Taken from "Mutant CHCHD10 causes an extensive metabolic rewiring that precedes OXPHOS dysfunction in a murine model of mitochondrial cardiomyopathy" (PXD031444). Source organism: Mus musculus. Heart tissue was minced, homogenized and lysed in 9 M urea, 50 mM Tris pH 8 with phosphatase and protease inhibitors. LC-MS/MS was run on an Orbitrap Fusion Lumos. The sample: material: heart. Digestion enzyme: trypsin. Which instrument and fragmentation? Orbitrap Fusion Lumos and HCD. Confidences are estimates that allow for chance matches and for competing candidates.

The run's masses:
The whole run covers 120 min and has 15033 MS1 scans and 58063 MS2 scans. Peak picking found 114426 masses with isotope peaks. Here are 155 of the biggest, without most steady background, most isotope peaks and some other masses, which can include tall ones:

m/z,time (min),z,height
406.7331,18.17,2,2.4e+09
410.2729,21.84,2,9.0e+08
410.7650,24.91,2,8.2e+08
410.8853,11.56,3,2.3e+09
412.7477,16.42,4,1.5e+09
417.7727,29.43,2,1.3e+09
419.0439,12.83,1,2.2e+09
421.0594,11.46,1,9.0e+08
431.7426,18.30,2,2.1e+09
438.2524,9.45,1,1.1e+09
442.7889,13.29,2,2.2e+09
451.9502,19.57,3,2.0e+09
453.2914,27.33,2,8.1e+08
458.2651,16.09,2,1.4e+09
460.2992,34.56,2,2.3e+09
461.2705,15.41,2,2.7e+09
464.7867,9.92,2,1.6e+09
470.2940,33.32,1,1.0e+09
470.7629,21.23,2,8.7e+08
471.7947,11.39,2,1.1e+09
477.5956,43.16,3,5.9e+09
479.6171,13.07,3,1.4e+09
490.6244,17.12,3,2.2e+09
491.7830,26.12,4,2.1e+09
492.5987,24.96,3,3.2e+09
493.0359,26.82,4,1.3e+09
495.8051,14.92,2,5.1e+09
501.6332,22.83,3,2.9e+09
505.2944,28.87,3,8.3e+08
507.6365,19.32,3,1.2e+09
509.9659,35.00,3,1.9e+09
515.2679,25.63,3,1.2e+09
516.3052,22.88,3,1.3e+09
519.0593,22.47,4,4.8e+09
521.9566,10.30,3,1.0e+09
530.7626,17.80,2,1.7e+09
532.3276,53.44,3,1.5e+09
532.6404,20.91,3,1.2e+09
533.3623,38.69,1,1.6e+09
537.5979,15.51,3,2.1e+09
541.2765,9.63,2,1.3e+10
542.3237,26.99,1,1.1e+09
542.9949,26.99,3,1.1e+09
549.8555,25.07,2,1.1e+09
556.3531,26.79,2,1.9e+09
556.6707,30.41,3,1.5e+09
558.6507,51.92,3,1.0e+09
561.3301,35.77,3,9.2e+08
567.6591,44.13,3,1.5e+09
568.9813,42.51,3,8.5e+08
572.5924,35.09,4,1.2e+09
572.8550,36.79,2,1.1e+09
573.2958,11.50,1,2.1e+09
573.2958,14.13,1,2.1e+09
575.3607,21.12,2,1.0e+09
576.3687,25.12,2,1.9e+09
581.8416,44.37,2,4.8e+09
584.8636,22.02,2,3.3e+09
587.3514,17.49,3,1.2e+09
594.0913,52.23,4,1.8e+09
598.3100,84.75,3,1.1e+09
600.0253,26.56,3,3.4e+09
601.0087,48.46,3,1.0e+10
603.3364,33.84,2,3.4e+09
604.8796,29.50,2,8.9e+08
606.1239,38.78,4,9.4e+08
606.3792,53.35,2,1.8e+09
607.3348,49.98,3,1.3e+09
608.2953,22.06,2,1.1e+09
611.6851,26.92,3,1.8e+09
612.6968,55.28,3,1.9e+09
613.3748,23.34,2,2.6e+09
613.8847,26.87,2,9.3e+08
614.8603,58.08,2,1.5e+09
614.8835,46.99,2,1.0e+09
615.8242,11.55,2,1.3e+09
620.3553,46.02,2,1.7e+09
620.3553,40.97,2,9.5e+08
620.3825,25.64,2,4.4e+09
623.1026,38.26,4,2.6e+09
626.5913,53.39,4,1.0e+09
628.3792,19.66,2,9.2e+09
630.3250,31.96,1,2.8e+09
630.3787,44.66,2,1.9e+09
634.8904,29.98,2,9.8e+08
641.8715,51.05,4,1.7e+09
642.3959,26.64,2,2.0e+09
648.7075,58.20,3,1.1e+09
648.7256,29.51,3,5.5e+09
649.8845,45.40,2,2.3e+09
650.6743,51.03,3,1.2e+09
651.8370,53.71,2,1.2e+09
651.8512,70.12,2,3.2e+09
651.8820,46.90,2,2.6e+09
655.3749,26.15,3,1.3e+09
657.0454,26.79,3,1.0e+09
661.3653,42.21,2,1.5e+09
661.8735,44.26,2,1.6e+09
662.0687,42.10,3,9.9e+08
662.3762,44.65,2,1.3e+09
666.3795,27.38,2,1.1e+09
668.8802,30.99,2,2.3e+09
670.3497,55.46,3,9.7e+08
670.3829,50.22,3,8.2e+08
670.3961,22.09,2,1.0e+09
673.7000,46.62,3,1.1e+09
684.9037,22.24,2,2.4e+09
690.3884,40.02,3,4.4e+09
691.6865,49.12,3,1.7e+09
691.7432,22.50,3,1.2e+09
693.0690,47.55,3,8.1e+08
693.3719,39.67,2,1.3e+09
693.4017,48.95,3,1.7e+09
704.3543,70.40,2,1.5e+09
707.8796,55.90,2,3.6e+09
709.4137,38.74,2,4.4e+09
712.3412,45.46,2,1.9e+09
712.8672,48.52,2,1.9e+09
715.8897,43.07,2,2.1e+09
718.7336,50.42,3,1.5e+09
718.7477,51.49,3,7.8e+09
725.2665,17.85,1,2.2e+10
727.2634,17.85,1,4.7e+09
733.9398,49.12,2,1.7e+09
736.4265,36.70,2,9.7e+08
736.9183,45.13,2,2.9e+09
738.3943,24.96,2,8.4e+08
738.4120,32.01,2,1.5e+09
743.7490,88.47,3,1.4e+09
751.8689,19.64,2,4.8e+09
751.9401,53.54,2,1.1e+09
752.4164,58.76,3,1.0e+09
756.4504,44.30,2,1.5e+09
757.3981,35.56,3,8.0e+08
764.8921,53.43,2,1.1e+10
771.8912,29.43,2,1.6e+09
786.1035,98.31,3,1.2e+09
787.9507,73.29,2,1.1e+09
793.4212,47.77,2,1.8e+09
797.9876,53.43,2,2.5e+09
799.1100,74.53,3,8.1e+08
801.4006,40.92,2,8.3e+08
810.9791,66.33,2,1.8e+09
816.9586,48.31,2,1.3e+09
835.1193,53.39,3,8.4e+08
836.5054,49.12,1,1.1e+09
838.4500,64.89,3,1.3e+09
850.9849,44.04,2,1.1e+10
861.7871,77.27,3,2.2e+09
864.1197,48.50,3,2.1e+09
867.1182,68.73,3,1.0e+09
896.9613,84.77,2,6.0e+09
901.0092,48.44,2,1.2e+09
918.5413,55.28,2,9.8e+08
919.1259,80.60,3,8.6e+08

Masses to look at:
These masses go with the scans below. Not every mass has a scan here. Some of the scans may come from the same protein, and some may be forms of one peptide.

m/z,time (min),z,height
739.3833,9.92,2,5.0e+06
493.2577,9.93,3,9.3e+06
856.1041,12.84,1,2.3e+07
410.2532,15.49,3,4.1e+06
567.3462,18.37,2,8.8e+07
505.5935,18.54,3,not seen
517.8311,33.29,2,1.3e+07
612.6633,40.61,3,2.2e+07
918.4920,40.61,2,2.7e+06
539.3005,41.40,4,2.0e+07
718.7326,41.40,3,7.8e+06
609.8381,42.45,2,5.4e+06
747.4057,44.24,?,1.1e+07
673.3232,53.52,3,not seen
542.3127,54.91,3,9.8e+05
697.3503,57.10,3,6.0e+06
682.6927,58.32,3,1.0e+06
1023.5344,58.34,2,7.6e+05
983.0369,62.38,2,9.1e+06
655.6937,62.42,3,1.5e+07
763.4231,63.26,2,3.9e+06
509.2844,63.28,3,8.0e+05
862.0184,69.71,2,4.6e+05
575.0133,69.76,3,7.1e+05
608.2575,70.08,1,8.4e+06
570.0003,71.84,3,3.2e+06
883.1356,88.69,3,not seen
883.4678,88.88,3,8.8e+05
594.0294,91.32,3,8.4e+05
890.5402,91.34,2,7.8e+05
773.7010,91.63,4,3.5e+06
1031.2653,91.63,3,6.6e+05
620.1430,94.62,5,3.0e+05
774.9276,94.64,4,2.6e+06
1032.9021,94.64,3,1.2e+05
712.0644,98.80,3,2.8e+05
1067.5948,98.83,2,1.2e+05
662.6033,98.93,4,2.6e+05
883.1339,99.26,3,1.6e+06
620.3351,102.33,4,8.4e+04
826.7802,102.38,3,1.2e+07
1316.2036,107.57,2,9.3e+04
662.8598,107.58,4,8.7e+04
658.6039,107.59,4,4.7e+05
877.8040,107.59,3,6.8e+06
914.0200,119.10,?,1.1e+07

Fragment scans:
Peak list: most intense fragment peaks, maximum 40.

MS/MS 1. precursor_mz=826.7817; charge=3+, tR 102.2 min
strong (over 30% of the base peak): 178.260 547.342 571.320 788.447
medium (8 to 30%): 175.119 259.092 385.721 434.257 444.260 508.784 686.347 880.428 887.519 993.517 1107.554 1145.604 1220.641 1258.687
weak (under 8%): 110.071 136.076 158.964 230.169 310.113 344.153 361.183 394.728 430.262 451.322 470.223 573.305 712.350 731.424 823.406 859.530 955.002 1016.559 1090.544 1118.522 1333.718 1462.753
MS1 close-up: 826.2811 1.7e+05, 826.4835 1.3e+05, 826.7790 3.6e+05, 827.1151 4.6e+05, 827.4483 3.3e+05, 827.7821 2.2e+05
Fragment annotation: 175.119 -> y1 +R | 361.183 -> y3 +AD | 571.320 -> y5 +PL | 686.347 -> y6 +D | 823.406 -> y7 +H | 880.428 -> y8 +G | 993.517 -> y9 +L | 1107.554 -> y10 +N | 1220.641 -> y11 +L | 1333.718 -> y12 +L | 434.257 -> b1 +(tmtpro)-E | 547.342 -> b2 +L | 731.424 -> b4 +PS | 788.447 -> b5 +G | 887.519 -> b6 +V | 1016.559 -> b7 +E | 1145.604 -> b8 +E | 1258.687 -> b9 +L | 344.153 -> y3-NH3 | 259.092 -> int. EE | 310.113 -> int. GHD | 470.223 -> int. PSGVE | 110.071 -> immonium H
Putative peptide: (tmtpro)-ELPSGVEELLNLGHDPLADR
Est. probability: 0.99
Source protein: Major vault protein (Mvp, Q9EQK5)

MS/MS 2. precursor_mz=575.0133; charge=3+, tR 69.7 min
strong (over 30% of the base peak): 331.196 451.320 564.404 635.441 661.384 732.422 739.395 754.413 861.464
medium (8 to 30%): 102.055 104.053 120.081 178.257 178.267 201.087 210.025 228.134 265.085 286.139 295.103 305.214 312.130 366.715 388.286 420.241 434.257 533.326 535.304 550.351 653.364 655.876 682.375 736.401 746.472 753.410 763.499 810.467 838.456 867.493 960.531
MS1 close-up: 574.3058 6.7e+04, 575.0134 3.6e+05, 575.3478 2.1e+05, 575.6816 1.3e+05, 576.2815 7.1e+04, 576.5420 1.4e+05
Fragment annotation: 451.320 -> y1 +K(tmtpro) | 564.404 -> y2 +L | 635.441 -> y3 +A | 763.499 -> y4 +Q | 420.241 -> b1 +(tmtpro)-D | 533.326 -> b2 +L | 661.384 -> b3 +Q | 732.422 -> b4 +A | 861.464 -> b5 +E | 960.531 -> b6 +V | 746.472 -> y4-NH3 | 201.087 -> int. AE | 228.134 -> int. VQ | 102.055 -> immonium E | 305.214 -> tag ion
Putative peptide: (tmtpro)-DLQAEVQALK(tmtpro)
Est. probability: 0.99
Source protein: Filamin-A-interacting protein 1 (Filip1, Q9CS72)

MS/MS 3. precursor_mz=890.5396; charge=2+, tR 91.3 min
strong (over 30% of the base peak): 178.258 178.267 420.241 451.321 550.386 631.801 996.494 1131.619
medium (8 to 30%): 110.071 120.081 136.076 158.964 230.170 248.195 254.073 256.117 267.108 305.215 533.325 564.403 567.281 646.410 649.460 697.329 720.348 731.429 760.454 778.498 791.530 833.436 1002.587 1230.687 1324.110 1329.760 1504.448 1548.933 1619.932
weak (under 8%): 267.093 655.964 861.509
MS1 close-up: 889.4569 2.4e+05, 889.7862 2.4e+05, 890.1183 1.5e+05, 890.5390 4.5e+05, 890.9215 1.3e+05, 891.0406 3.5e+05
Fragment annotation: 451.321 -> y1 +K(tmtpro) | 550.386 -> y2 +V | 649.460 -> y3 +V | 778.498 -> y4 +E | 420.241 -> b1 +(tmtpro)-D | 533.325 -> b2 +L | 646.410 -> b3 +L | 760.454 -> b4 +N | 1002.587 -> b6 +EL | 1131.619 -> b7 +E | 1230.687 -> b8 +V | 1329.760 -> b9 +V | 305.215 -> tag ion
Putative peptide: (tmtpro)-DLLNELEVVK(tmtpro)
Est. probability: 0.99
Source protein: Filamin-A-interacting protein 1 (Filip1, Q9CS72)

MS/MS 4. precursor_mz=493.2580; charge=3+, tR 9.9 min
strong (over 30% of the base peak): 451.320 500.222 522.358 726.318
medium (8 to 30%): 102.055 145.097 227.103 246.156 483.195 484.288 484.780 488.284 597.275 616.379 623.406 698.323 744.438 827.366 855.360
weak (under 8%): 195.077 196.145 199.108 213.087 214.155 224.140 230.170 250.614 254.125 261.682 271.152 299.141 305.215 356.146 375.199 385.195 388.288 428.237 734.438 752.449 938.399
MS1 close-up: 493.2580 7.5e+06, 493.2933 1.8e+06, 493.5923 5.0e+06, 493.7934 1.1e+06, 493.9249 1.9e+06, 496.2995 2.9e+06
Fragment annotation: 451.320 -> y1 +K(tmtpro) | 522.358 -> y2 +A | 261.682 -> y2^2 | 623.406 -> y3 +T | 752.449 -> y4 +E | 271.152 -> b2 +NR | 385.195 -> b3 +N | 500.222 -> b4 +D | 250.614 -> b4^2 | 597.275 -> b5 +P | 299.141 -> b5^2 | 726.318 -> b6 +E | 855.360 -> b7 +E | 734.438 -> y4-H2O | 254.125 -> b2-NH3 | 483.195 -> b4-NH3 | 938.399 -> b8-H2O | 698.323 -> a6 | 827.366 -> a7 | 199.108 -> int. PE-CO | 213.087 -> int. DP | 227.103 -> int. PE | 356.146 -> int. PEE | 102.055 -> immonium E | 305.215 -> tag ion
Putative peptide: NRNDPEETAK(tmtpro)
Est. probability: 0.99
Source protein: Major vault protein (Mvp, Q9EQK5)

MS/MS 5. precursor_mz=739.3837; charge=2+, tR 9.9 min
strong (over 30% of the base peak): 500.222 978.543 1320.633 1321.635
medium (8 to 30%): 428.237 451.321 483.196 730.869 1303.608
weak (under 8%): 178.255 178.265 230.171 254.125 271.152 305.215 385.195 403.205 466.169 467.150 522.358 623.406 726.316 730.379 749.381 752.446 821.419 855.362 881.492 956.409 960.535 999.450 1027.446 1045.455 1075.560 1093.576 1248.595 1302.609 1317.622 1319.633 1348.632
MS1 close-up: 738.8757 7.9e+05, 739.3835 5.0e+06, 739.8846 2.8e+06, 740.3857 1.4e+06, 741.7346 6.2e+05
The same neutral mass as scan 4, in a different charge state and at about the same time. Shared peaks include scan 4's b3, b4, b6, b7, y1, y2, y3 and y4.
Fragment annotation: 451.321 -> y1 +K(tmtpro) | 522.358 -> y2 +A | 623.406 -> y3 +T | 752.446 -> y4 +E | 881.492 -> y5 +E | 978.543 -> y6 +P | 1093.576 -> y7 +D | 271.152 -> b2 +NR | 385.195 -> b3 +N | 500.222 -> b4 +D | 726.316 -> b6 +PE | 855.362 -> b7 +E | 956.409 -> b8 +T | 1027.446 -> b9 +A | 960.535 -> y6-H2O | 1075.560 -> y7-H2O | 254.125 -> b2-NH3 | 483.196 -> b4-NH3 | 999.450 -> a9 | 730.379 -> precursor-H2O^2 | 730.869 -> precursor-NH3^2 | 305.215 -> tag ion
Putative peptide: NRNDPEETAK(tmtpro)
Est. probability: 0.99
Source protein: Major vault protein (Mvp, Q9EQK5)

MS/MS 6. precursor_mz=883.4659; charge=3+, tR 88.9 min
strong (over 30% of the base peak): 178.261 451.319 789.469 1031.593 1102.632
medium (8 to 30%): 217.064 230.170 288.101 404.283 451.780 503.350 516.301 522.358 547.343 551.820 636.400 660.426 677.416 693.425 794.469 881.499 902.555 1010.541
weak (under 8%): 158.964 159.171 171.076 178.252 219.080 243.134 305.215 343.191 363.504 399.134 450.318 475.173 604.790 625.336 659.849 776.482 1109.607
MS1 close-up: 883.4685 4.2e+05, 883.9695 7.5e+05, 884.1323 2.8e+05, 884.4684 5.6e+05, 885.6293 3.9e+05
Fragment annotation: 451.319 -> y1 +K(tmtpro) | 522.358 -> y2 +A | 636.400 -> y3 +N | 693.425 -> y4 +G | 794.469 -> y5 +T | 881.499 -> y6 +S | 1010.541 -> y7 +E | 1109.607 -> y8 +V | 547.343 -> b2 +(tmtpro)-EL | 660.426 -> b3 +L | 789.469 -> b4 +E | 902.555 -> b5 +L | 1031.593 -> b6 +E | 1102.632 -> b7 +A | 219.080 -> int. AM(ox) | 243.134 -> int. LE | 305.215 -> tag ion
Putative peptide: (tmtpro)-ELLELEAM(ox)SMAVESTGNAK(tmtpro) at M+1
Est. probability: 0.90
Also possible: (tmtpro)-ELLELEAMSM(ox)AVESTGNAK(tmtpro) at M+1 (0.10)
Source protein: Major vault protein (Mvp, Q9EQK5)

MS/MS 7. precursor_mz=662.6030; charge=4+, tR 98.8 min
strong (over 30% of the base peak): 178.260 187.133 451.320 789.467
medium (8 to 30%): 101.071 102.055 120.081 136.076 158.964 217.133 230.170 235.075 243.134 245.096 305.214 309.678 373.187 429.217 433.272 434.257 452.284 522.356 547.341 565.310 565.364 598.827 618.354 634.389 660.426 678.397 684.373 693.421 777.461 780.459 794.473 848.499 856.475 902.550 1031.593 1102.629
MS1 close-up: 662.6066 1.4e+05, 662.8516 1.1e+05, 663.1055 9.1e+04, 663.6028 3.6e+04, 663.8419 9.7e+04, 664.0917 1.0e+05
Fragment annotation: 451.320 -> y1 +K(tmtpro) | 522.356 -> y2 +A | 693.421 -> y4 +GN | 794.473 -> y5 +T | 434.257 -> b1 +(tmtpro)-E | 547.341 -> b2 +L | 660.426 -> b3 +L | 789.467 -> b4 +E | 902.550 -> b5 +L | 1031.593 -> b6 +E | 1102.629 -> b7 +A | 102.055 -> immonium E | 305.214 -> tag ion
Putative peptide: (tmtpro)-ELLELEAM(ox)SMAVESTGNAK(tmtpro)
Est. probability: 0.50
Also possible: (tmtpro)-ELLELEAMSM(ox)AVESTGNAK(tmtpro) (0.45)
Source protein: Major vault protein (Mvp, Q9EQK5)

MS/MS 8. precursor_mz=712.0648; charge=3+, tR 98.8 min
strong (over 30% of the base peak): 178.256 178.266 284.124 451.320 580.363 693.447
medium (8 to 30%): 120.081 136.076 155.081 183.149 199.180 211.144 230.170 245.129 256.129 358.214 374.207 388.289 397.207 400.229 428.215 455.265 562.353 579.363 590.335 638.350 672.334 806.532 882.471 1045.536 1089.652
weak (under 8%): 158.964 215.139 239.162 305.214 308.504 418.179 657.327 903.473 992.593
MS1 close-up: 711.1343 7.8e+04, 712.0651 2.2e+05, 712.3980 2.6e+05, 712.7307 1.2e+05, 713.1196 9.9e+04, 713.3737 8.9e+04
Fragment annotation: 451.320 -> y1 +K(tmtpro) | 580.363 -> y2 +E | 693.447 -> y3 +L | 806.532 -> y4 +L | 992.593 -> y6 +GE | 1089.652 -> y7 +P | 428.215 -> b4 | 672.334 -> b6 +PF | 882.471 -> b8 +PL | 1045.536 -> b9 +Y | 562.353 -> y2-H2O | 155.081 -> int. PG | 183.149 -> int. PL-CO | 211.144 -> int. PL | 245.129 -> int. PF | 284.124 -> int. PGE | 358.214 -> int. FPL | 374.207 -> int. PLY | 397.207 -> int. PGEL | 455.265 -> int. PFPL | 657.327 -> int. PLYPGE | 120.081 -> immonium F | 136.076 -> immonium Y | 305.214 -> tag ion
Putative peptide: LAQDPFPLYPGELLEK(tmtpro)
Est. probability: 0.99
Source protein: Major vault protein (Mvp, Q9EQK5)

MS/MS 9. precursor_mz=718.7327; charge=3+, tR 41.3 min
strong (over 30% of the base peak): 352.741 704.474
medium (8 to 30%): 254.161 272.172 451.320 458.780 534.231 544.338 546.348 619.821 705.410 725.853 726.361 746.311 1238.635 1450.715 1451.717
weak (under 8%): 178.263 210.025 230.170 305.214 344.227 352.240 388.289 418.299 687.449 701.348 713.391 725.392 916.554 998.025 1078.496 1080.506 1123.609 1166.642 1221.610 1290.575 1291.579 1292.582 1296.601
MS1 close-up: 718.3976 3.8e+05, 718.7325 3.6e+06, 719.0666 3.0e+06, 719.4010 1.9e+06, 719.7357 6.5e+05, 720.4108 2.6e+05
Fragment annotation: 451.320 -> y1 +K(tmtpro) | 704.474 -> y3 +PR | 352.741 -> y3^2 | 916.554 -> y5 +PD | 458.780 -> y5^2 | 725.392 -> y9^2 | 418.299 -> b1 +(tmtpro)-L | 705.410 -> b4 +TAD | 1123.609 -> b7 +FRD | 1238.635 -> b8 +D | 619.821 -> b8^2 | 1450.715 -> b10 +PD | 687.449 -> y3-NH3 | 344.227 -> y3-NH3^2 | 1221.610 -> b8-NH3 | 254.161 -> int. PR | 534.231 -> int. DFRD | 305.214 -> tag ion | 1451.717 -> b10 13C
Putative peptide: (tmtpro)-LTADFRDDPDPRK(tmtpro)
Est. probability: 0.99
Source protein: Aspartate aminotransferase, cytoplasmic (Got1, P05201)

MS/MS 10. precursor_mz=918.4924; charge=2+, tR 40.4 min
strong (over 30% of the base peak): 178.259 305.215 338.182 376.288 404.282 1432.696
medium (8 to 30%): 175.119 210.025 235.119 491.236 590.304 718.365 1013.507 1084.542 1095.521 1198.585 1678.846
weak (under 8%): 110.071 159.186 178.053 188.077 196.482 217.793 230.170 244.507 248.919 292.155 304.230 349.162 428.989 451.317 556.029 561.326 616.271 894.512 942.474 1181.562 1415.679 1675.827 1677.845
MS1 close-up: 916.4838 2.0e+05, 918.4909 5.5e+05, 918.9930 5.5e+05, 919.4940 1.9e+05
Fragment annotation: 175.119 -> y1 +R | 338.182 -> y2 +Y | 616.271 -> y4 +YD | 942.474 -> y7 +VQV | 1013.507 -> y8 +A | 1084.542 -> y9 +A | 1198.585 -> y10 +N | 1432.696 -> y12 +PH | 404.282 -> b1 +(tmtpro)-V | 894.512 -> b6 | 561.326 -> b8^2 +VQ | 1181.562 -> y10-NH3 | 1415.679 -> y12-NH3 | 376.288 -> a1 | 235.119 -> int. PH | 349.162 -> int. PHN | 491.236 -> int. PHNAA | 590.304 -> int. PHNAAV | 110.071 -> immonium H | 305.215 -> tag ion
Putative peptide: (tmtpro)-VPHNAAVQVYDYR
Est. probability: 0.99
Source protein: Major vault protein (Mvp, Q9EQK5)

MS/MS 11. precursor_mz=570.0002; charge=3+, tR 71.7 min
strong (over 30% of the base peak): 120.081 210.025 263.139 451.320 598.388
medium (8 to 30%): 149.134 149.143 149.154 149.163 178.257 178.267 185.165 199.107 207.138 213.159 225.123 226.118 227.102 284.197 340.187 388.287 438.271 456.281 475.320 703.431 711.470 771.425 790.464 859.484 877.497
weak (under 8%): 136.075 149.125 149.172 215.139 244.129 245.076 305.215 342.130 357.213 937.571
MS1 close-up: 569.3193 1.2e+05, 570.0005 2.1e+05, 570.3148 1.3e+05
Fragment annotation: 451.320 -> y1 +K(tmtpro) | 598.388 -> y2 +F | 711.470 -> y3 +L | 937.571 -> y5 +PE | 213.159 -> b2 +IV | 284.197 -> b3 +A | 456.281 -> b5 +AT | 771.425 -> b8 +LSD | 438.271 -> b5-H2O | 185.165 -> a2 | 199.107 -> int. PE-CO | 215.139 -> int. TL | 226.118 -> int. AAT-H2O | 227.102 -> int. PE | 244.129 -> int. AAT | 340.187 -> int. PEL | 342.130 -> int. DPE | 357.213 -> int. AATL | 120.081 -> immonium F | 305.215 -> tag ion
Putative peptide: IVAATLSDPELFK(tmtpro)
Est. probability: 0.99
Source protein: Aspartate aminotransferase, cytoplasmic (Got1, P05201)

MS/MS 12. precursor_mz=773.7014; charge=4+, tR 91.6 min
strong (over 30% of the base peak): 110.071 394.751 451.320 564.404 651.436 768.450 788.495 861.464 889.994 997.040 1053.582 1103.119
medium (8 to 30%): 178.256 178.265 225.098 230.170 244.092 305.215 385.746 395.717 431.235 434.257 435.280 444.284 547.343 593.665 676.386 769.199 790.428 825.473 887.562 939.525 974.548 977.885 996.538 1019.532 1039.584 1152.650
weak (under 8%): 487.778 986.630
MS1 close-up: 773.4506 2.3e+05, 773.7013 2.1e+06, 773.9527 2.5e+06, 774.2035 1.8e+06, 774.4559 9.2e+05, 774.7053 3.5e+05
Fragment annotation: 451.320 -> y1 +K(tmtpro) | 564.404 -> y2 +L | 651.436 -> y3 +S | 788.495 -> y4 +H | 394.751 -> y4^2 | 887.562 -> y5 +V | 444.284 -> y5^2 | 986.630 -> y6 +V | 434.257 -> b1 +(tmtpro)-E | 547.343 -> b2 +L | 676.386 -> b3 +E | 790.428 -> b4 +N | 861.464 -> b5 +A | 974.548 -> b6 +L | 768.450 -> b8^2 +EK(tmtpro) | 825.473 -> b9^2 +N | 889.994 -> b10^2 +E | 939.525 -> b11^2 +V | 997.040 -> b12^2 +D | 1053.582 -> b13^2 +L | 1103.119 -> b14^2 +V | 1152.650 -> b15^2 +V | 385.746 -> y4-H2O^2 | 435.280 -> y5-H2O^2 | 769.199 -> precursor-H2O^4 | 225.098 -> int. HS | 244.092 -> int. EN | 110.071 -> immonium H | 305.215 -> tag ion
Putative peptide: (tmtpro)-ELENALEK(tmtpro)NEVDLVVHSLK(tmtpro)
Est. probability: 0.99
Source protein: Porphobilinogen deaminase (Hmbs, P22907)

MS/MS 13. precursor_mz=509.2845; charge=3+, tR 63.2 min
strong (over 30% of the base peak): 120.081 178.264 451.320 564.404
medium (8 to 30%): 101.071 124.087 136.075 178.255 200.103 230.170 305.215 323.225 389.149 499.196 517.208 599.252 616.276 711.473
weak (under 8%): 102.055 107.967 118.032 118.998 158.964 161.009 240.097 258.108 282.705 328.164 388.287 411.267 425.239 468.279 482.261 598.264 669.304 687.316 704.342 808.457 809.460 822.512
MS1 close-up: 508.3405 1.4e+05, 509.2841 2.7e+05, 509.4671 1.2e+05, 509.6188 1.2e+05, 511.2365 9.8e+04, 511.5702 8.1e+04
Fragment annotation: 451.320 -> y1 +K(tmtpro) | 564.404 -> y2 +L | 282.705 -> y2^2 | 711.473 -> y3 +F | 389.149 -> b3 +QME | 517.208 -> b4 +Q | 616.276 -> b5 +V | 687.316 -> b6 +A | 822.512 -> y4-NH3 | 499.196 -> b4-H2O | 598.264 -> b5-H2O | 599.252 -> b5-NH3 | 669.304 -> b6-H2O | 101.071 -> a1 | 200.103 -> int. AQ | 240.097 -> int. EQ-H2O | 258.108 -> int. EQ | 102.055 -> immonium E | 120.081 -> immonium F | 305.215 -> tag ion
Putative peptide: QMEQVAQFLK(tmtpro)
Est. probability: 0.98
Source protein: Transgelin (Tagln, P37804)

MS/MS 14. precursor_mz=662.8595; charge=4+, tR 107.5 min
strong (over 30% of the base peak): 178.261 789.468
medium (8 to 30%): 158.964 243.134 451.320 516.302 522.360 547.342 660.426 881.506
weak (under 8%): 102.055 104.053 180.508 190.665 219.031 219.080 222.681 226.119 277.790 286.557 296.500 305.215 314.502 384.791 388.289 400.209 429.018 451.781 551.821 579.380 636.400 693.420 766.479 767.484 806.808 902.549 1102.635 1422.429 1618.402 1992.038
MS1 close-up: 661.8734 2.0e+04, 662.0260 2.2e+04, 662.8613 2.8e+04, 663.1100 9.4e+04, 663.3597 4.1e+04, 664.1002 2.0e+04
Fragment annotation: 451.320 -> y1 +K(tmtpro) | 522.360 -> y2 +A | 636.400 -> y3 +N | 693.420 -> y4 +G | 881.506 -> y6 +ST | 547.342 -> b2 +(tmtpro)-EL | 660.426 -> b3 +L | 789.468 -> b4 +E | 902.549 -> b5 +L | 1102.635 -> b7 +EA | 102.055 -> immonium E | 104.053 -> immonium M | 305.215 -> tag ion
Putative peptide: (tmtpro)-ELLELEAM(ox)SMAVESTGNAK(tmtpro) at M+1
Est. probability: 0.45
Also possible: (tmtpro)-ELLELEAMSM(ox)AVESTGNAK(tmtpro) at M+1 (0.40)
Source protein: Major vault protein (Mvp, Q9EQK5)

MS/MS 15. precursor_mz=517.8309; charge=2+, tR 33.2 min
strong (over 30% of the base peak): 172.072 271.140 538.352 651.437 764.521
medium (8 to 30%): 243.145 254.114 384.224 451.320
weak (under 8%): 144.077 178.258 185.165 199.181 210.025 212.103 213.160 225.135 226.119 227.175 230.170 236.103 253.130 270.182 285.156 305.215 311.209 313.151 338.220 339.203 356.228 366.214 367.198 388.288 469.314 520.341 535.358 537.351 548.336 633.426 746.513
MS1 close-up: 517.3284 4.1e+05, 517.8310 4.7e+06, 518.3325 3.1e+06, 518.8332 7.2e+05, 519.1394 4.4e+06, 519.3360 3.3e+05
Fragment annotation: 451.320 -> y1 +K(tmtpro) | 538.352 -> y2 +S | 651.437 -> y3 +L | 764.521 -> y4 +I | 172.072 -> b2 +NG | 271.140 -> b3 +V | 384.224 -> b4 +I | 520.341 -> y2-H2O | 633.426 -> y3-H2O | 746.513 -> y4-H2O | 253.130 -> b3-H2O | 254.114 -> b3-NH3 | 366.214 -> b4-H2O | 367.198 -> b4-NH3 | 144.077 -> a2 | 243.145 -> a3 | 356.228 -> a4 | 185.165 -> int. VI-CO | 199.181 -> int. IL-CO | 213.160 -> int. VI | 227.175 -> int. IL | 270.182 -> int. GVI | 305.215 -> tag ion
Putative peptide: NGVILSK(tmtpro)
Est. probability: 0.98
Source protein: Transgelin (Tagln, P37804)

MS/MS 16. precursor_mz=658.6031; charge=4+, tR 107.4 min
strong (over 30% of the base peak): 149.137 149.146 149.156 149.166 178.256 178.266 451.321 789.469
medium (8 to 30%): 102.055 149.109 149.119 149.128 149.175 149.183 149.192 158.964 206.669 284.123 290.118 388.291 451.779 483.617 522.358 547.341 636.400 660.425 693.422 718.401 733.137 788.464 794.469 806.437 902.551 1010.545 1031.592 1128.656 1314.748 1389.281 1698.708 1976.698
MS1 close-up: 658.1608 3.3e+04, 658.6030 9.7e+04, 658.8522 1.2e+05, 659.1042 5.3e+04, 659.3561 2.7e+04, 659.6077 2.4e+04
Fragment annotation: 451.321 -> y1 +K(tmtpro) | 522.358 -> y2 +A | 636.400 -> y3 +N | 693.422 -> y4 +G | 794.469 -> y5 +T | 1010.545 -> y7 +ES | 547.341 -> b2 +(tmtpro)-EL | 660.425 -> b3 +L | 789.469 -> b4 +E | 902.551 -> b5 +L | 1031.592 -> b6 +E | 290.118 -> int. AMS | 102.055 -> immonium E
Putative peptide: (tmtpro)-ELLELEAMSMAVESTGNAK(tmtpro)
Est. probability: 0.99
Source protein: Major vault protein (Mvp, Q9EQK5)

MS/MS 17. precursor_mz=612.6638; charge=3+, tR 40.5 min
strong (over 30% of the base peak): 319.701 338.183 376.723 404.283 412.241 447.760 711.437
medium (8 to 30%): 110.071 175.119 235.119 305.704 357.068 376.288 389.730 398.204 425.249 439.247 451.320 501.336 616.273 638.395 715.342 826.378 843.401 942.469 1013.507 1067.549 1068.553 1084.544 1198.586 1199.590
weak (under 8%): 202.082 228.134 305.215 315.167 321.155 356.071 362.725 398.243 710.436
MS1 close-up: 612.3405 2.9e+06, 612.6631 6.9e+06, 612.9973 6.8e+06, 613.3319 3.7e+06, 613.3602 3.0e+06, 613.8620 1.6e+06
The same neutral mass as scan 10, at another charge and at about the same time. Recurring here: that scan's b1, y1, y2, y4, y7, y8, y9 and y10.
Fragment annotation: 175.119 -> y1 +R | 338.183 -> y2 +Y | 616.273 -> y4 +YD | 715.342 -> y5 +V | 843.401 -> y6 +Q | 942.469 -> y7 +V | 1013.507 -> y8 +A | 1084.544 -> y9 +A | 1198.586 -> y10 +N | 404.283 -> b1 +(tmtpro)-V | 501.336 -> b2 +P | 638.395 -> b3 +H | 319.701 -> b3^2 | 376.723 -> b4^2 +N | 412.241 -> b5^2 +A | 447.760 -> b6^2 +A | 321.155 -> y2-NH3 | 826.378 -> y6-NH3 | 439.247 -> b6-NH3^2 | 376.288 -> a1 | 228.134 -> int. VQ | 235.119 -> int. PH | 398.243 -> int. AVQV | 110.071 -> immonium H | 305.215 -> tag ion | 1199.590 -> y10 13C
Putative peptide: (tmtpro)-VPHNAAVQVYDYR
Est. probability: 0.99
Source protein: Major vault protein (Mvp, Q9EQK5)

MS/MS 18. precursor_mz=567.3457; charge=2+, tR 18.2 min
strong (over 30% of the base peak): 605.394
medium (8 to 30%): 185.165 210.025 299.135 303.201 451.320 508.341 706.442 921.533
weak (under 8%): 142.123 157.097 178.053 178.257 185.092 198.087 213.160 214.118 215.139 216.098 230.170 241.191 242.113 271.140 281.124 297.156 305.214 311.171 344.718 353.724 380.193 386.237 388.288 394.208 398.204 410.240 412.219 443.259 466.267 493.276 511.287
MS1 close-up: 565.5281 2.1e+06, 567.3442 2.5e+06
Fragment annotation: 451.320 -> y1 +K(tmtpro) | 508.341 -> y2 +G | 605.394 -> y3 +P | 706.442 -> y4 +T | 353.724 -> y4^2 | 921.533 -> y7 +GGT | 213.160 -> b2 +LV | 344.718 -> y4-H2O^2 | 410.240 -> b5-H2O | 511.287 -> b6-H2O | 185.165 -> a2 | 157.097 -> int. VG | 198.087 -> int. GGT-H2O | 214.118 -> int. VGG | 216.098 -> int. GGT | 305.214 -> tag ion
Putative peptide: LVGGTTPGK(tmtpro)
Est. probability: 0.99
Source protein: Succinate--CoA ligase [ADP/GDP-forming] subunit alpha, mitochondrial (Suclg1, Q9WUM5)

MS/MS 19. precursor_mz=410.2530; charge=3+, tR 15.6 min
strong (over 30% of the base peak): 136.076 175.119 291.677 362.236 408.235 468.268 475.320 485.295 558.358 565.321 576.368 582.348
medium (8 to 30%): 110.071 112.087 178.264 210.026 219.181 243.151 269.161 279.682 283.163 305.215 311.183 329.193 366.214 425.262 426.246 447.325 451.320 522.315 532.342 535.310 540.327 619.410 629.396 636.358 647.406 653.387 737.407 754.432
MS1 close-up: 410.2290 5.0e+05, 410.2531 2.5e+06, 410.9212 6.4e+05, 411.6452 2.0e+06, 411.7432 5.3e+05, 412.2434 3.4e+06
Fragment annotation: 175.119 -> y1 +R | 485.295 -> y4 +PGR | 243.151 -> y4^2 | 582.348 -> y5 +P | 291.677 -> y5^2 | 653.387 -> y6 +A | 754.432 -> y7 +T | 362.236 -> b1 +(tmtpro)-G | 475.320 -> b2 +I | 576.368 -> b3 +T | 647.406 -> b4 +A | 468.268 -> y4-NH3 | 565.321 -> y5-NH3 | 283.163 -> y5-NH3^2 | 636.358 -> y6-NH3 | 737.407 -> y7-NH3 | 558.358 -> b3-H2O | 629.396 -> b4-H2O | 447.325 -> a2 | 619.410 -> a4 | 311.183 -> int. PGR | 408.235 -> int. PPGR | 112.087 -> immonium R-NH3 | 305.215 -> tag ion
Putative peptide: (tmtpro)-GITAPPGRR
Est. probability: 0.99
Source protein: Succinate--CoA ligase [ADP/GDP-forming] subunit alpha, mitochondrial (Suclg1, Q9WUM5)

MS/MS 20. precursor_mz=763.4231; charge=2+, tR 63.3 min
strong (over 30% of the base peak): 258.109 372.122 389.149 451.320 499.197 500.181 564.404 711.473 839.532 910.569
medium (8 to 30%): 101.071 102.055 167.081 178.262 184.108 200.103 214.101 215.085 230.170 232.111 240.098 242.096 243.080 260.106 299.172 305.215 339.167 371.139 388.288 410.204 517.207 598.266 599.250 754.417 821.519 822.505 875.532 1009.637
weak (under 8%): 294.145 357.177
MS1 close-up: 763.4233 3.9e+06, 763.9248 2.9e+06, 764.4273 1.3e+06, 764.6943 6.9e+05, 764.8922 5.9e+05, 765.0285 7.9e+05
The same neutral mass as scan 13, in a different charge state and at about the same time. Shared peaks include that scan's b3, b4, y1, y2 and y3.
Fragment annotation: 451.320 -> y1 +K(tmtpro) | 564.404 -> y2 +L | 711.473 -> y3 +F | 839.532 -> y4 +Q | 910.569 -> y5 +A | 1009.637 -> y6 +V | 260.106 -> b2 +QM | 389.149 -> b3 +E | 517.207 -> b4 +Q | 821.519 -> y4-H2O | 822.505 -> y4-NH3 | 242.096 -> b2-H2O | 243.080 -> b2-NH3 | 371.139 -> b3-H2O | 372.122 -> b3-NH3 | 499.197 -> b4-H2O | 500.181 -> b4-NH3 | 598.266 -> b5-H2O | 599.250 -> b5-NH3 | 101.071 -> a1 | 232.111 -> a2 | 754.417 -> precursor-H2O^2 | 200.103 -> int. AQ | 240.098 -> int. EQ-H2O | 258.109 -> int. EQ | 299.172 -> int. QVA | 339.167 -> int. EQV-H2O | 357.177 -> int. EQV | 102.055 -> immonium E | 305.215 -> tag ion
Putative peptide: QMEQVAQFLK(tmtpro)
Est. probability: 0.99
Source protein: Transgelin (Tagln, P37804)

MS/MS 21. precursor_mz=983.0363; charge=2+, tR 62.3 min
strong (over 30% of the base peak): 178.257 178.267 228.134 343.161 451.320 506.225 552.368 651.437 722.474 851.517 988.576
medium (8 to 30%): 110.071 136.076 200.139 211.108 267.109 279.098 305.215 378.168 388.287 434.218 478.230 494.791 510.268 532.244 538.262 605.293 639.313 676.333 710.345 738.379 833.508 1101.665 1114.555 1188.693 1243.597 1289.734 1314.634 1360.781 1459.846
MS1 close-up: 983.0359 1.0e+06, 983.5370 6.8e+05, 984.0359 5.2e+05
Fragment annotation: 451.320 -> y1 +K(tmtpro) | 552.368 -> y2 +T | 651.437 -> y3 +V | 722.474 -> y4 +A | 851.517 -> y5 +E | 988.576 -> y6 +H | 1101.665 -> y7 +I | 1188.693 -> y8 +S | 1289.734 -> y9 +T | 1360.781 -> y10 +A | 1459.846 -> y11 +V | 228.134 -> b2 +NL | 343.161 -> b3 +D | 506.225 -> b4 +Y | 605.293 -> b5 +V | 676.333 -> b6 +A | 1114.555 -> b10 | 1243.597 -> b11 +E | 1314.634 -> b12 +A | 833.508 -> y5-H2O | 211.108 -> b2-NH3 | 200.139 -> a2 | 478.230 -> a4 | 267.109 -> int. HE | 279.098 -> int. DY | 378.168 -> int. DYV | 110.071 -> immonium H | 136.076 -> immonium Y | 305.215 -> tag ion
Putative peptide: NLDYVATSIHEAVTK(tmtpro)
Est. probability: 0.99
Source protein: Aspartate aminotransferase, cytoplasmic (Got1, P05201)

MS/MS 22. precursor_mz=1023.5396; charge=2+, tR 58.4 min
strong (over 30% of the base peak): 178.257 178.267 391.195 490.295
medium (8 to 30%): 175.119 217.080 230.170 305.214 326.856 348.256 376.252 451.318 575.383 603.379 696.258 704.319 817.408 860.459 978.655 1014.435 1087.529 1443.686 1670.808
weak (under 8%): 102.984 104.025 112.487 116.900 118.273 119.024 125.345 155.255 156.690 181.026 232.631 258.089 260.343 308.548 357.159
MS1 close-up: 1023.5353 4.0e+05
Fragment annotation: 175.119 -> y1 +R | 391.195 -> y3 +SE | 704.319 -> y6 +PTD | 817.408 -> y7 +L | 1087.529 -> y11 | 1443.686 -> y14 +PC(cam)V | 1670.808 -> y16 +NL | 376.252 -> b1 +(tmtpro)-A | 490.295 -> b2 +N | 603.379 -> b3 +L | 860.459 -> b5 +PC(cam) | 348.256 -> a1 | 575.383 -> a3 | 217.080 -> int. TD | 258.089 -> int. PC(cam) | 357.159 -> int. PC(cam)V | 305.214 -> tag ion
Putative peptide: (tmtpro)-ANLPC(cam)VGAAALPTDSER
Est. probability: 0.99
Source protein: Cysteine protease (Atg4b, A0A0R4J065)

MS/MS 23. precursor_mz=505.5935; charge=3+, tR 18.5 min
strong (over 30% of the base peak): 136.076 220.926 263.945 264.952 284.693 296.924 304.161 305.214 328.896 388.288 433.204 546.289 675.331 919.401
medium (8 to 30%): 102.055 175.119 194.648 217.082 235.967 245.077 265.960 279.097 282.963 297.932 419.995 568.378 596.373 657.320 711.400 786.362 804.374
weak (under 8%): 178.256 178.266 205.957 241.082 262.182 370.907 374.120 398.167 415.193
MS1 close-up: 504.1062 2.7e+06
Fragment annotation: 175.119 -> y1 +R | 304.161 -> y2 +E | 433.204 -> y3 +E | 546.289 -> y4 +L | 675.331 -> y5 +E | 804.374 -> y6 +E | 919.401 -> y7 +D | 596.373 -> b2 +K(tmtpro)Y | 711.400 -> b3 +D | 415.193 -> y3-H2O | 657.320 -> y5-H2O | 786.362 -> y6-H2O | 568.378 -> a2 | 374.120 -> int. DEE | 102.055 -> immonium E | 136.076 -> immonium Y | 305.214 -> tag ion
Putative peptide: K(tmtpro)YDEELEER
Est. probability: 0.98
Source protein: Transgelin (Tagln, P37804)

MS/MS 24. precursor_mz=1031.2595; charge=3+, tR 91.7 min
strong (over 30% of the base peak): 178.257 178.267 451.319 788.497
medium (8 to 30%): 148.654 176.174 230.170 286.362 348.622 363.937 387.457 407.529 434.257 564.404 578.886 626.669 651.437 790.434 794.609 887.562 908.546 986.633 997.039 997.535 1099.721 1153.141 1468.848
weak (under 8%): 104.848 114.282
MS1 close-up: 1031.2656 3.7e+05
The same neutral mass as scan 12, in a different charge state and at about the same time. The peaks in common include that scan's b4, b12^2, y1, y2, y3, y4, y5 and y6.
Fragment annotation: 451.319 -> y1 +K(tmtpro) | 564.404 -> y2 +L | 651.437 -> y3 +S | 788.497 -> y4 +H | 887.562 -> y5 +V | 986.633 -> y6 +V | 1099.721 -> y7 +L | 434.257 -> b1 +(tmtpro)-E | 790.434 -> b4 +LEN | 997.039 -> b12^2 | 997.535 -> b12^2 13C
Putative peptide: (tmtpro)-ELENALEK(tmtpro)NEVDLVVHSLK(tmtpro)
Est. probability: 0.90
Source protein: Porphobilinogen deaminase (Hmbs, P22907)

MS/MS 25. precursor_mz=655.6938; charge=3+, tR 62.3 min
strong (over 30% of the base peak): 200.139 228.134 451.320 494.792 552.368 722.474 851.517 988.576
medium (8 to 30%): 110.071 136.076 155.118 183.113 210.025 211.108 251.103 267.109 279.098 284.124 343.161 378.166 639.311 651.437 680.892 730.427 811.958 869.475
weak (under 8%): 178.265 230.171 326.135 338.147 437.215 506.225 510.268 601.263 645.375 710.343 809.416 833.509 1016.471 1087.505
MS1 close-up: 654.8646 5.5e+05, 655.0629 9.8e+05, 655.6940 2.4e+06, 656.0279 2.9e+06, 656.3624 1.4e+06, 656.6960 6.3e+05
Same neutral mass as scan 21, at another charge and at about the same time. Recurring here: scan 21's b3, b4, y1, y2, y3, y4, y5 and y6.
Fragment annotation: 451.320 -> y1 +K(tmtpro) | 552.368 -> y2 +T | 651.437 -> y3 +V | 722.474 -> y4 +A | 851.517 -> y5 +E | 988.576 -> y6 +H | 494.792 -> y6^2 | 645.375 -> y9^2 +TSI | 680.892 -> y10^2 +A | 730.427 -> y11^2 +V | 811.958 -> y12^2 +Y | 869.475 -> y13^2 +D | 228.134 -> b2 +NL | 343.161 -> b3 +D | 506.225 -> b4 +Y | 833.509 -> y5-H2O | 211.108 -> b2-NH3 | 326.135 -> b3-NH3 | 200.139 -> a2 | 251.103 -> int. DY-CO | 267.109 -> int. HE | 279.098 -> int. DY | 338.147 -> int. HEA | 378.166 -> int. DYV | 437.215 -> int. HEAV | 110.071 -> immonium H | 136.076 -> immonium Y
Putative peptide: NLDYVATSIHEAVTK(tmtpro)
Est. probability: 0.99
Source protein: Aspartate aminotransferase, cytoplasmic (Got1, P05201)

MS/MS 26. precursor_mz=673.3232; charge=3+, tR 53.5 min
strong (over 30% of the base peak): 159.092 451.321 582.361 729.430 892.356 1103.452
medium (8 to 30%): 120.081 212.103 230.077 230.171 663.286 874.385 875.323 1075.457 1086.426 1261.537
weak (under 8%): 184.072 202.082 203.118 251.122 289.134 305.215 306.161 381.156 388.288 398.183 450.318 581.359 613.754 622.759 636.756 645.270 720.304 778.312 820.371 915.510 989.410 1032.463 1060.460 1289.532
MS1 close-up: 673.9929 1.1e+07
Fragment annotation: 451.321 -> y1 +K(tmtpro) | 582.361 -> y2 +M | 729.430 -> y3 +F | 915.510 -> y4 +W | 230.077 -> b2 +ND | 720.304 -> b6 | 892.356 -> b8 +GD | 989.410 -> b9 +P | 1103.452 -> b10 +N | 1289.532 -> b11 +W | 645.270 -> b11^2 | 875.323 -> b8-NH3 | 1086.426 -> b10-NH3 | 636.756 -> b11-NH3^2 | 202.082 -> a2 | 1075.457 -> a10 | 1261.537 -> a11 | 212.103 -> int. PN | 398.183 -> int. PNW | 120.081 -> immonium F | 159.092 -> immonium W | 305.215 -> tag ion
Putative peptide: NDGNYRGDPNWFMK(tmtpro)
Est. probability: 0.99
Source protein: Transgelin (Tagln, P37804)

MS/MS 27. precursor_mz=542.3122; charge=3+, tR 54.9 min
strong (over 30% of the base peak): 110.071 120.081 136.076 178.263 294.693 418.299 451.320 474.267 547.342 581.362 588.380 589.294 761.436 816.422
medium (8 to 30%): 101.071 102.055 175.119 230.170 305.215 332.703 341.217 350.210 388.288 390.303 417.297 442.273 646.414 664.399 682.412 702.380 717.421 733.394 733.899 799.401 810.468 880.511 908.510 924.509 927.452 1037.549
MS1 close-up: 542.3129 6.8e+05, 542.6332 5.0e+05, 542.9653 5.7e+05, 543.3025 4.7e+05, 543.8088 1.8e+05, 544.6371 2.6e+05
Fragment annotation: 451.320 -> y1 +K(tmtpro) | 588.380 -> y2 +H | 294.693 -> y2^2 | 717.421 -> y3 +E | 418.299 -> b1 +(tmtpro)-L | 547.342 -> b2 +E | 646.414 -> b3 +V | 761.436 -> b4 +D | 908.510 -> b5 +F | 1037.549 -> b6 +E | 350.210 -> y3-H2O^2 | 390.303 -> a1 | 880.511 -> a5 | 102.055 -> immonium E | 110.071 -> immonium H | 120.081 -> immonium F | 305.215 -> tag ion
Putative peptide: (tmtpro)-LEVDFEHK(tmtpro)
Est. probability: 0.99
Source protein: Filamin-A-interacting protein 1 (Filip1, Q9CS72)
Another precursor seems to contribute: (tmtpro)-LYTQNIDGLER [z=3] - 175.119 -> y1 | 474.267 -> y4 | 581.362 -> b2 | 589.294 -> y5 | 682.412 -> b3 | 702.380 -> y6 | 810.468 -> b4 | 816.422 -> y7 | 924.509 -> b5

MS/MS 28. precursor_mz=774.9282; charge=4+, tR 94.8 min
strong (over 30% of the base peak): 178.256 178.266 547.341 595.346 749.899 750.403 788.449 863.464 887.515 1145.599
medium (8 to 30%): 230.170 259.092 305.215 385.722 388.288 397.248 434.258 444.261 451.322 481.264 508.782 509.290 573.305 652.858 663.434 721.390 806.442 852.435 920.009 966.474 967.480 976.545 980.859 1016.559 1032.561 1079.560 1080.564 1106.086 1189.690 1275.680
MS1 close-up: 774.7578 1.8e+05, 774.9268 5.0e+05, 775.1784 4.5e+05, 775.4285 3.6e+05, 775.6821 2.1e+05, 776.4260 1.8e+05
Compared with scan 1, the neutral mass is about 618.36 Da heavier. Shared peaks include that scan's b1, b2, b5, b6, b7 and b8. Moved by the same mass: scan 1's y5 to 1189.690 (y8 here).
Fragment annotation: 451.322 -> y1 +K(tmtpro) | 397.248 -> y4^2 +RGQ(deam) | 1189.690 -> y8 | 595.346 -> y8^2 | 652.858 -> y9^2 +D | 721.390 -> y10^2 +H | 481.264 -> y10^3 | 749.899 -> y11^2 +G | 806.442 -> y12^2 +L | 863.464 -> y13^2 +N | 920.009 -> y14^2 +L | 976.545 -> y15^2 +L | 1275.680 -> y21^2 | 434.258 -> b1 +(tmtpro)-E | 547.341 -> b2 +L | 788.449 -> b5 +PSG | 887.515 -> b6 +V | 1016.559 -> b7 +E | 1145.599 -> b8 +E | 1032.561 -> y16-NH3^2 | 259.092 -> int. EE | 305.215 -> tag ion | 750.403 -> y11^2 13C
Putative peptide: (tmtpro)-ELPSGVEELLNLGHDPLADRGQ(deam)K(tmtpro)
Est. probability: 0.95
Source protein: Major vault protein (Mvp, Q9EQK5)

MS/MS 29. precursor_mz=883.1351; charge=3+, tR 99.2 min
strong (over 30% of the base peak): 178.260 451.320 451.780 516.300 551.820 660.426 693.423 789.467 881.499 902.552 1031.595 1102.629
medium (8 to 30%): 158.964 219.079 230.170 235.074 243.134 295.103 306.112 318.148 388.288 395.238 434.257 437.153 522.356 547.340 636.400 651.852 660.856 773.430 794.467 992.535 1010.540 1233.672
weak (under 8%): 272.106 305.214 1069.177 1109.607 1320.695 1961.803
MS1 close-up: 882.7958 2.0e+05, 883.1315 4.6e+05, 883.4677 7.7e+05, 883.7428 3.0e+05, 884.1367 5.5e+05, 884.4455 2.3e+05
Relative to scan 16, this peptide measures about 16.00 Da heavier. The peaks in common include scan 16's b5, b6, y1, y2, y3, y4, y5 and y7.
Fragment annotation: 451.320 -> y1 +K(tmtpro) | 522.356 -> y2 +A | 636.400 -> y3 +N | 693.423 -> y4 +G | 794.467 -> y5 +T | 881.499 -> y6 +S | 1010.540 -> y7 +E | 1109.607 -> y8 +V | 434.257 -> b1 +(tmtpro)-E | 547.340 -> b2 +L | 660.426 -> b3 +L | 789.467 -> b4 +E | 902.552 -> b5 +L | 1031.595 -> b6 +E | 1102.629 -> b7 +A | 1233.672 -> b8 +M | 1320.695 -> b9 +S | 992.535 -> y7-H2O | 219.079 -> int. MS | 235.074 -> int. SM(ox) | 243.134 -> int. LE | 306.112 -> int. SM(ox)A | 318.148 -> int. M(ox)AV | 437.153 -> int. AMSM(ox) | 305.214 -> tag ion
Putative peptide: (tmtpro)-ELLELEAMSM(ox)AVESTGNAK(tmtpro)
Est. probability: 0.99
Source protein: Major vault protein (Mvp, Q9EQK5)

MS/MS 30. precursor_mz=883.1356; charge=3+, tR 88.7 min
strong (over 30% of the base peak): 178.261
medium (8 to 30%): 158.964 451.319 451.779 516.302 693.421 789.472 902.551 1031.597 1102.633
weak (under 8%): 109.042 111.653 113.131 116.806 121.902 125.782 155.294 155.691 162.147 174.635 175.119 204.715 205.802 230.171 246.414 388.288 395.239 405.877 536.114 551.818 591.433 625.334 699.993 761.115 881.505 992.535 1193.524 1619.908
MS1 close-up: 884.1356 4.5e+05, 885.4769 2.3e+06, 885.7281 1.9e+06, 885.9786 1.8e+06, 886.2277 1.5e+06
The same precursor as scan 29, but 10 min earlier. A modification may sit on another residue here, which would move the fragments between the two sites. Shared peaks include that scan's b4, b5, b6, b7, y1, y4 and y6.
Fragment annotation: 451.319 -> y1 +K(tmtpro) | 693.421 -> y4 +GNA | 881.505 -> y6 +ST | 789.472 -> b4 | 902.551 -> b5 +L | 1031.597 -> b6 +E | 1102.633 -> b7 +A | 992.535 -> y7-H2O
Putative peptide: (tmtpro)-ELLELEAM(ox)SMAVESTGNAK(tmtpro)
Est. probability: 0.70
Also possible: (tmtpro)-ELLELEAMSM(ox)AVESTGNAK(tmtpro) (0.20)
Source protein: Major vault protein (Mvp, Q9EQK5)

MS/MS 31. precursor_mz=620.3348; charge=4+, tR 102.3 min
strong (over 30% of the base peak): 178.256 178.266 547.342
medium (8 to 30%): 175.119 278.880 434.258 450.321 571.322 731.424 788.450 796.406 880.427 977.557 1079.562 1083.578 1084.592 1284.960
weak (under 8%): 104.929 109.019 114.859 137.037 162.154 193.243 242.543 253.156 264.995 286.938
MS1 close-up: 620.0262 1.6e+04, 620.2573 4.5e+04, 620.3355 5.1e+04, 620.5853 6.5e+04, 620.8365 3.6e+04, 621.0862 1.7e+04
The same neutral mass as scan 1, in a different charge state and at about the same time. Shared peaks include scan 1's b1, b2, b4, b5, y1, y5 and y8.
Fragment annotation: 175.119 -> y1 +R | 571.322 -> y5 | 880.427 -> y8 +GHD | 796.406 -> y14^2 | 434.258 -> b1 +(tmtpro)-E | 547.342 -> b2 +L | 731.424 -> b4 +PS | 788.450 -> b5 +G
Putative peptide: (tmtpro)-ELPSGVEELLNLGHDPLADR
Est. probability: 0.90
Source protein: Major vault protein (Mvp, Q9EQK5)

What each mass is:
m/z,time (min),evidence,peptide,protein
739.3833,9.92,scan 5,NRNDPEETAK(tmtpro),Mvp
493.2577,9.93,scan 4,NRNDPEETAK(tmtpro),Mvp
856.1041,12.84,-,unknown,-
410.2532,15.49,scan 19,(tmtpro)-GITAPPGRR,Suclg1
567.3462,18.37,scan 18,LVGGTTPGK(tmtpro),Suclg1
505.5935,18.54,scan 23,K(tmtpro)YDEELEER,Tagln
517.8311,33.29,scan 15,NGVILSK(tmtpro),Tagln
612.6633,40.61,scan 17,(tmtpro)-VPHNAAVQVYDYR,Mvp
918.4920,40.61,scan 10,(tmtpro)-VPHNAAVQVYDYR,Mvp
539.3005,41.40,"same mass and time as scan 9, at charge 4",(tmtpro)-LTADFRDDPDPRK(tmtpro),Got1
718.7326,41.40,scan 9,(tmtpro)-LTADFRDDPDPRK(tmtpro),Got1
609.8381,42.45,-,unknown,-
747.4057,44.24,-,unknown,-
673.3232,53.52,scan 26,NDGNYRGDPNWFMK(tmtpro),Tagln
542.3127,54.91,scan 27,(tmtpro)-LEVDFEHK(tmtpro),Filip1
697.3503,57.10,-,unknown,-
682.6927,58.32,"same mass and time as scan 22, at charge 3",(tmtpro)-ANLPC(cam)VGAAALPTDSER,Atg4b
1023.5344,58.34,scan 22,(tmtpro)-ANLPC(cam)VGAAALPTDSER,Atg4b
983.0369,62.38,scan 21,NLDYVATSIHEAVTK(tmtpro),Got1
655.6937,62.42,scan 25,NLDYVATSIHEAVTK(tmtpro),Got1
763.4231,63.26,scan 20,QMEQVAQFLK(tmtpro),Tagln
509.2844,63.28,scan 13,QMEQVAQFLK(tmtpro),Tagln
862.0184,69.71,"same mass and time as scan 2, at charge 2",(tmtpro)-DLQAEVQALK(tmtpro),Filip1
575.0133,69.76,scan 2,(tmtpro)-DLQAEVQALK(tmtpro),Filip1
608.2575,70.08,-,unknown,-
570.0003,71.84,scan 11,IVAATLSDPELFK(tmtpro),Got1
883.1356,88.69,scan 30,(tmtpro)-ELLELEAM(ox)SMAVESTGNAK(tmtpro) (site uncertain),Mvp
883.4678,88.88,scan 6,(tmtpro)-ELLELEAM(ox)SMAVESTGNAK(tmtpro) at M+1 (site uncertain),Mvp
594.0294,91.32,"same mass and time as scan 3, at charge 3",(tmtpro)-DLLNELEVVK(tmtpro),Filip1
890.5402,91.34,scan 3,(tmtpro)-DLLNELEVVK(tmtpro),Filip1
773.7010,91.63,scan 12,(tmtpro)-ELENALEK(tmtpro)NEVDLVVHSLK(tmtpro),Hmbs
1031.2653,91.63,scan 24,(tmtpro)-ELENALEK(tmtpro)NEVDLVVHSLK(tmtpro),Hmbs
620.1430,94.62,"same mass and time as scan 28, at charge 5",(tmtpro)-ELPSGVEELLNLGHDPLADRGQ(deam)K(tmtpro),Mvp
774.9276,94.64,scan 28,(tmtpro)-ELPSGVEELLNLGHDPLADRGQ(deam)K(tmtpro),Mvp
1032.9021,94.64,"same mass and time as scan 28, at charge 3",(tmtpro)-ELPSGVEELLNLGHDPLADRGQ(deam)K(tmtpro),Mvp
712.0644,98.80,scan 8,LAQDPFPLYPGELLEK(tmtpro),Mvp
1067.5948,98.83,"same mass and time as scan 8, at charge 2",LAQDPFPLYPGELLEK(tmtpro),Mvp
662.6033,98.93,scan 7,(tmtpro)-ELLELEAM(ox)SMAVESTGNAK(tmtpro) (site uncertain),Mvp
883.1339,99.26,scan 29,(tmtpro)-ELLELEAMSM(ox)AVESTGNAK(tmtpro),Mvp
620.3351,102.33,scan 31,(tmtpro)-ELPSGVEELLNLGHDPLADR,Mvp
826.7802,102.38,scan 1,(tmtpro)-ELPSGVEELLNLGHDPLADR,Mvp
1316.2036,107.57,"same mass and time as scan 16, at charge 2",(tmtpro)-ELLELEAMSMAVESTGNAK(tmtpro),Mvp
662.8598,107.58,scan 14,(tmtpro)-ELLELEAM(ox)SMAVESTGNAK(tmtpro) at M+1 (site uncertain),Mvp
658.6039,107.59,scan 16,(tmtpro)-ELLELEAMSMAVESTGNAK(tmtpro),Mvp
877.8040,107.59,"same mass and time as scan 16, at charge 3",(tmtpro)-ELLELEAMSMAVESTGNAK(tmtpro),Mvp
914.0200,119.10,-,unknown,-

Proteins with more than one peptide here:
- Scans 1, 4, 5, 6, 7, 8, 10, 14, 16, 17, 28, 29, 30 and 31: 6 peptides of Major vault protein (Mvp, Q9EQK5). These scans cover residues 92-107, 418-440, 462-474, 551-560 and 705-723 of its 861 residues.
- Scans 2, 3 and 27: 3 peptides of Filamin-A-interacting protein 1 (Filip1, Q9CS72). These scans cover residues 299-306, 465-474 and 719-728 of its 1214 residues.
- Scans 9, 11, 21 and 25: 3 peptides of Aspartate aminotransferase, cytoplasmic (Got1, P05201). These scans cover residues 21-33, 306-318 and 397-411 of its 413 residues.
- Scans 13, 15, 20, 23 and 26: 4 peptides of Transgelin (Tagln, P37804). These scans cover residues 21-29, 58-64, 90-99 and 141-154 of its 201 residues.
- Scans 18 and 19: 2 peptides of Succinate--CoA ligase [ADP/GDP-forming] subunit alpha, mitochondrial (Suclg1, Q9WUM5). These scans cover residues 82-90 and 288-296 of its 346 residues.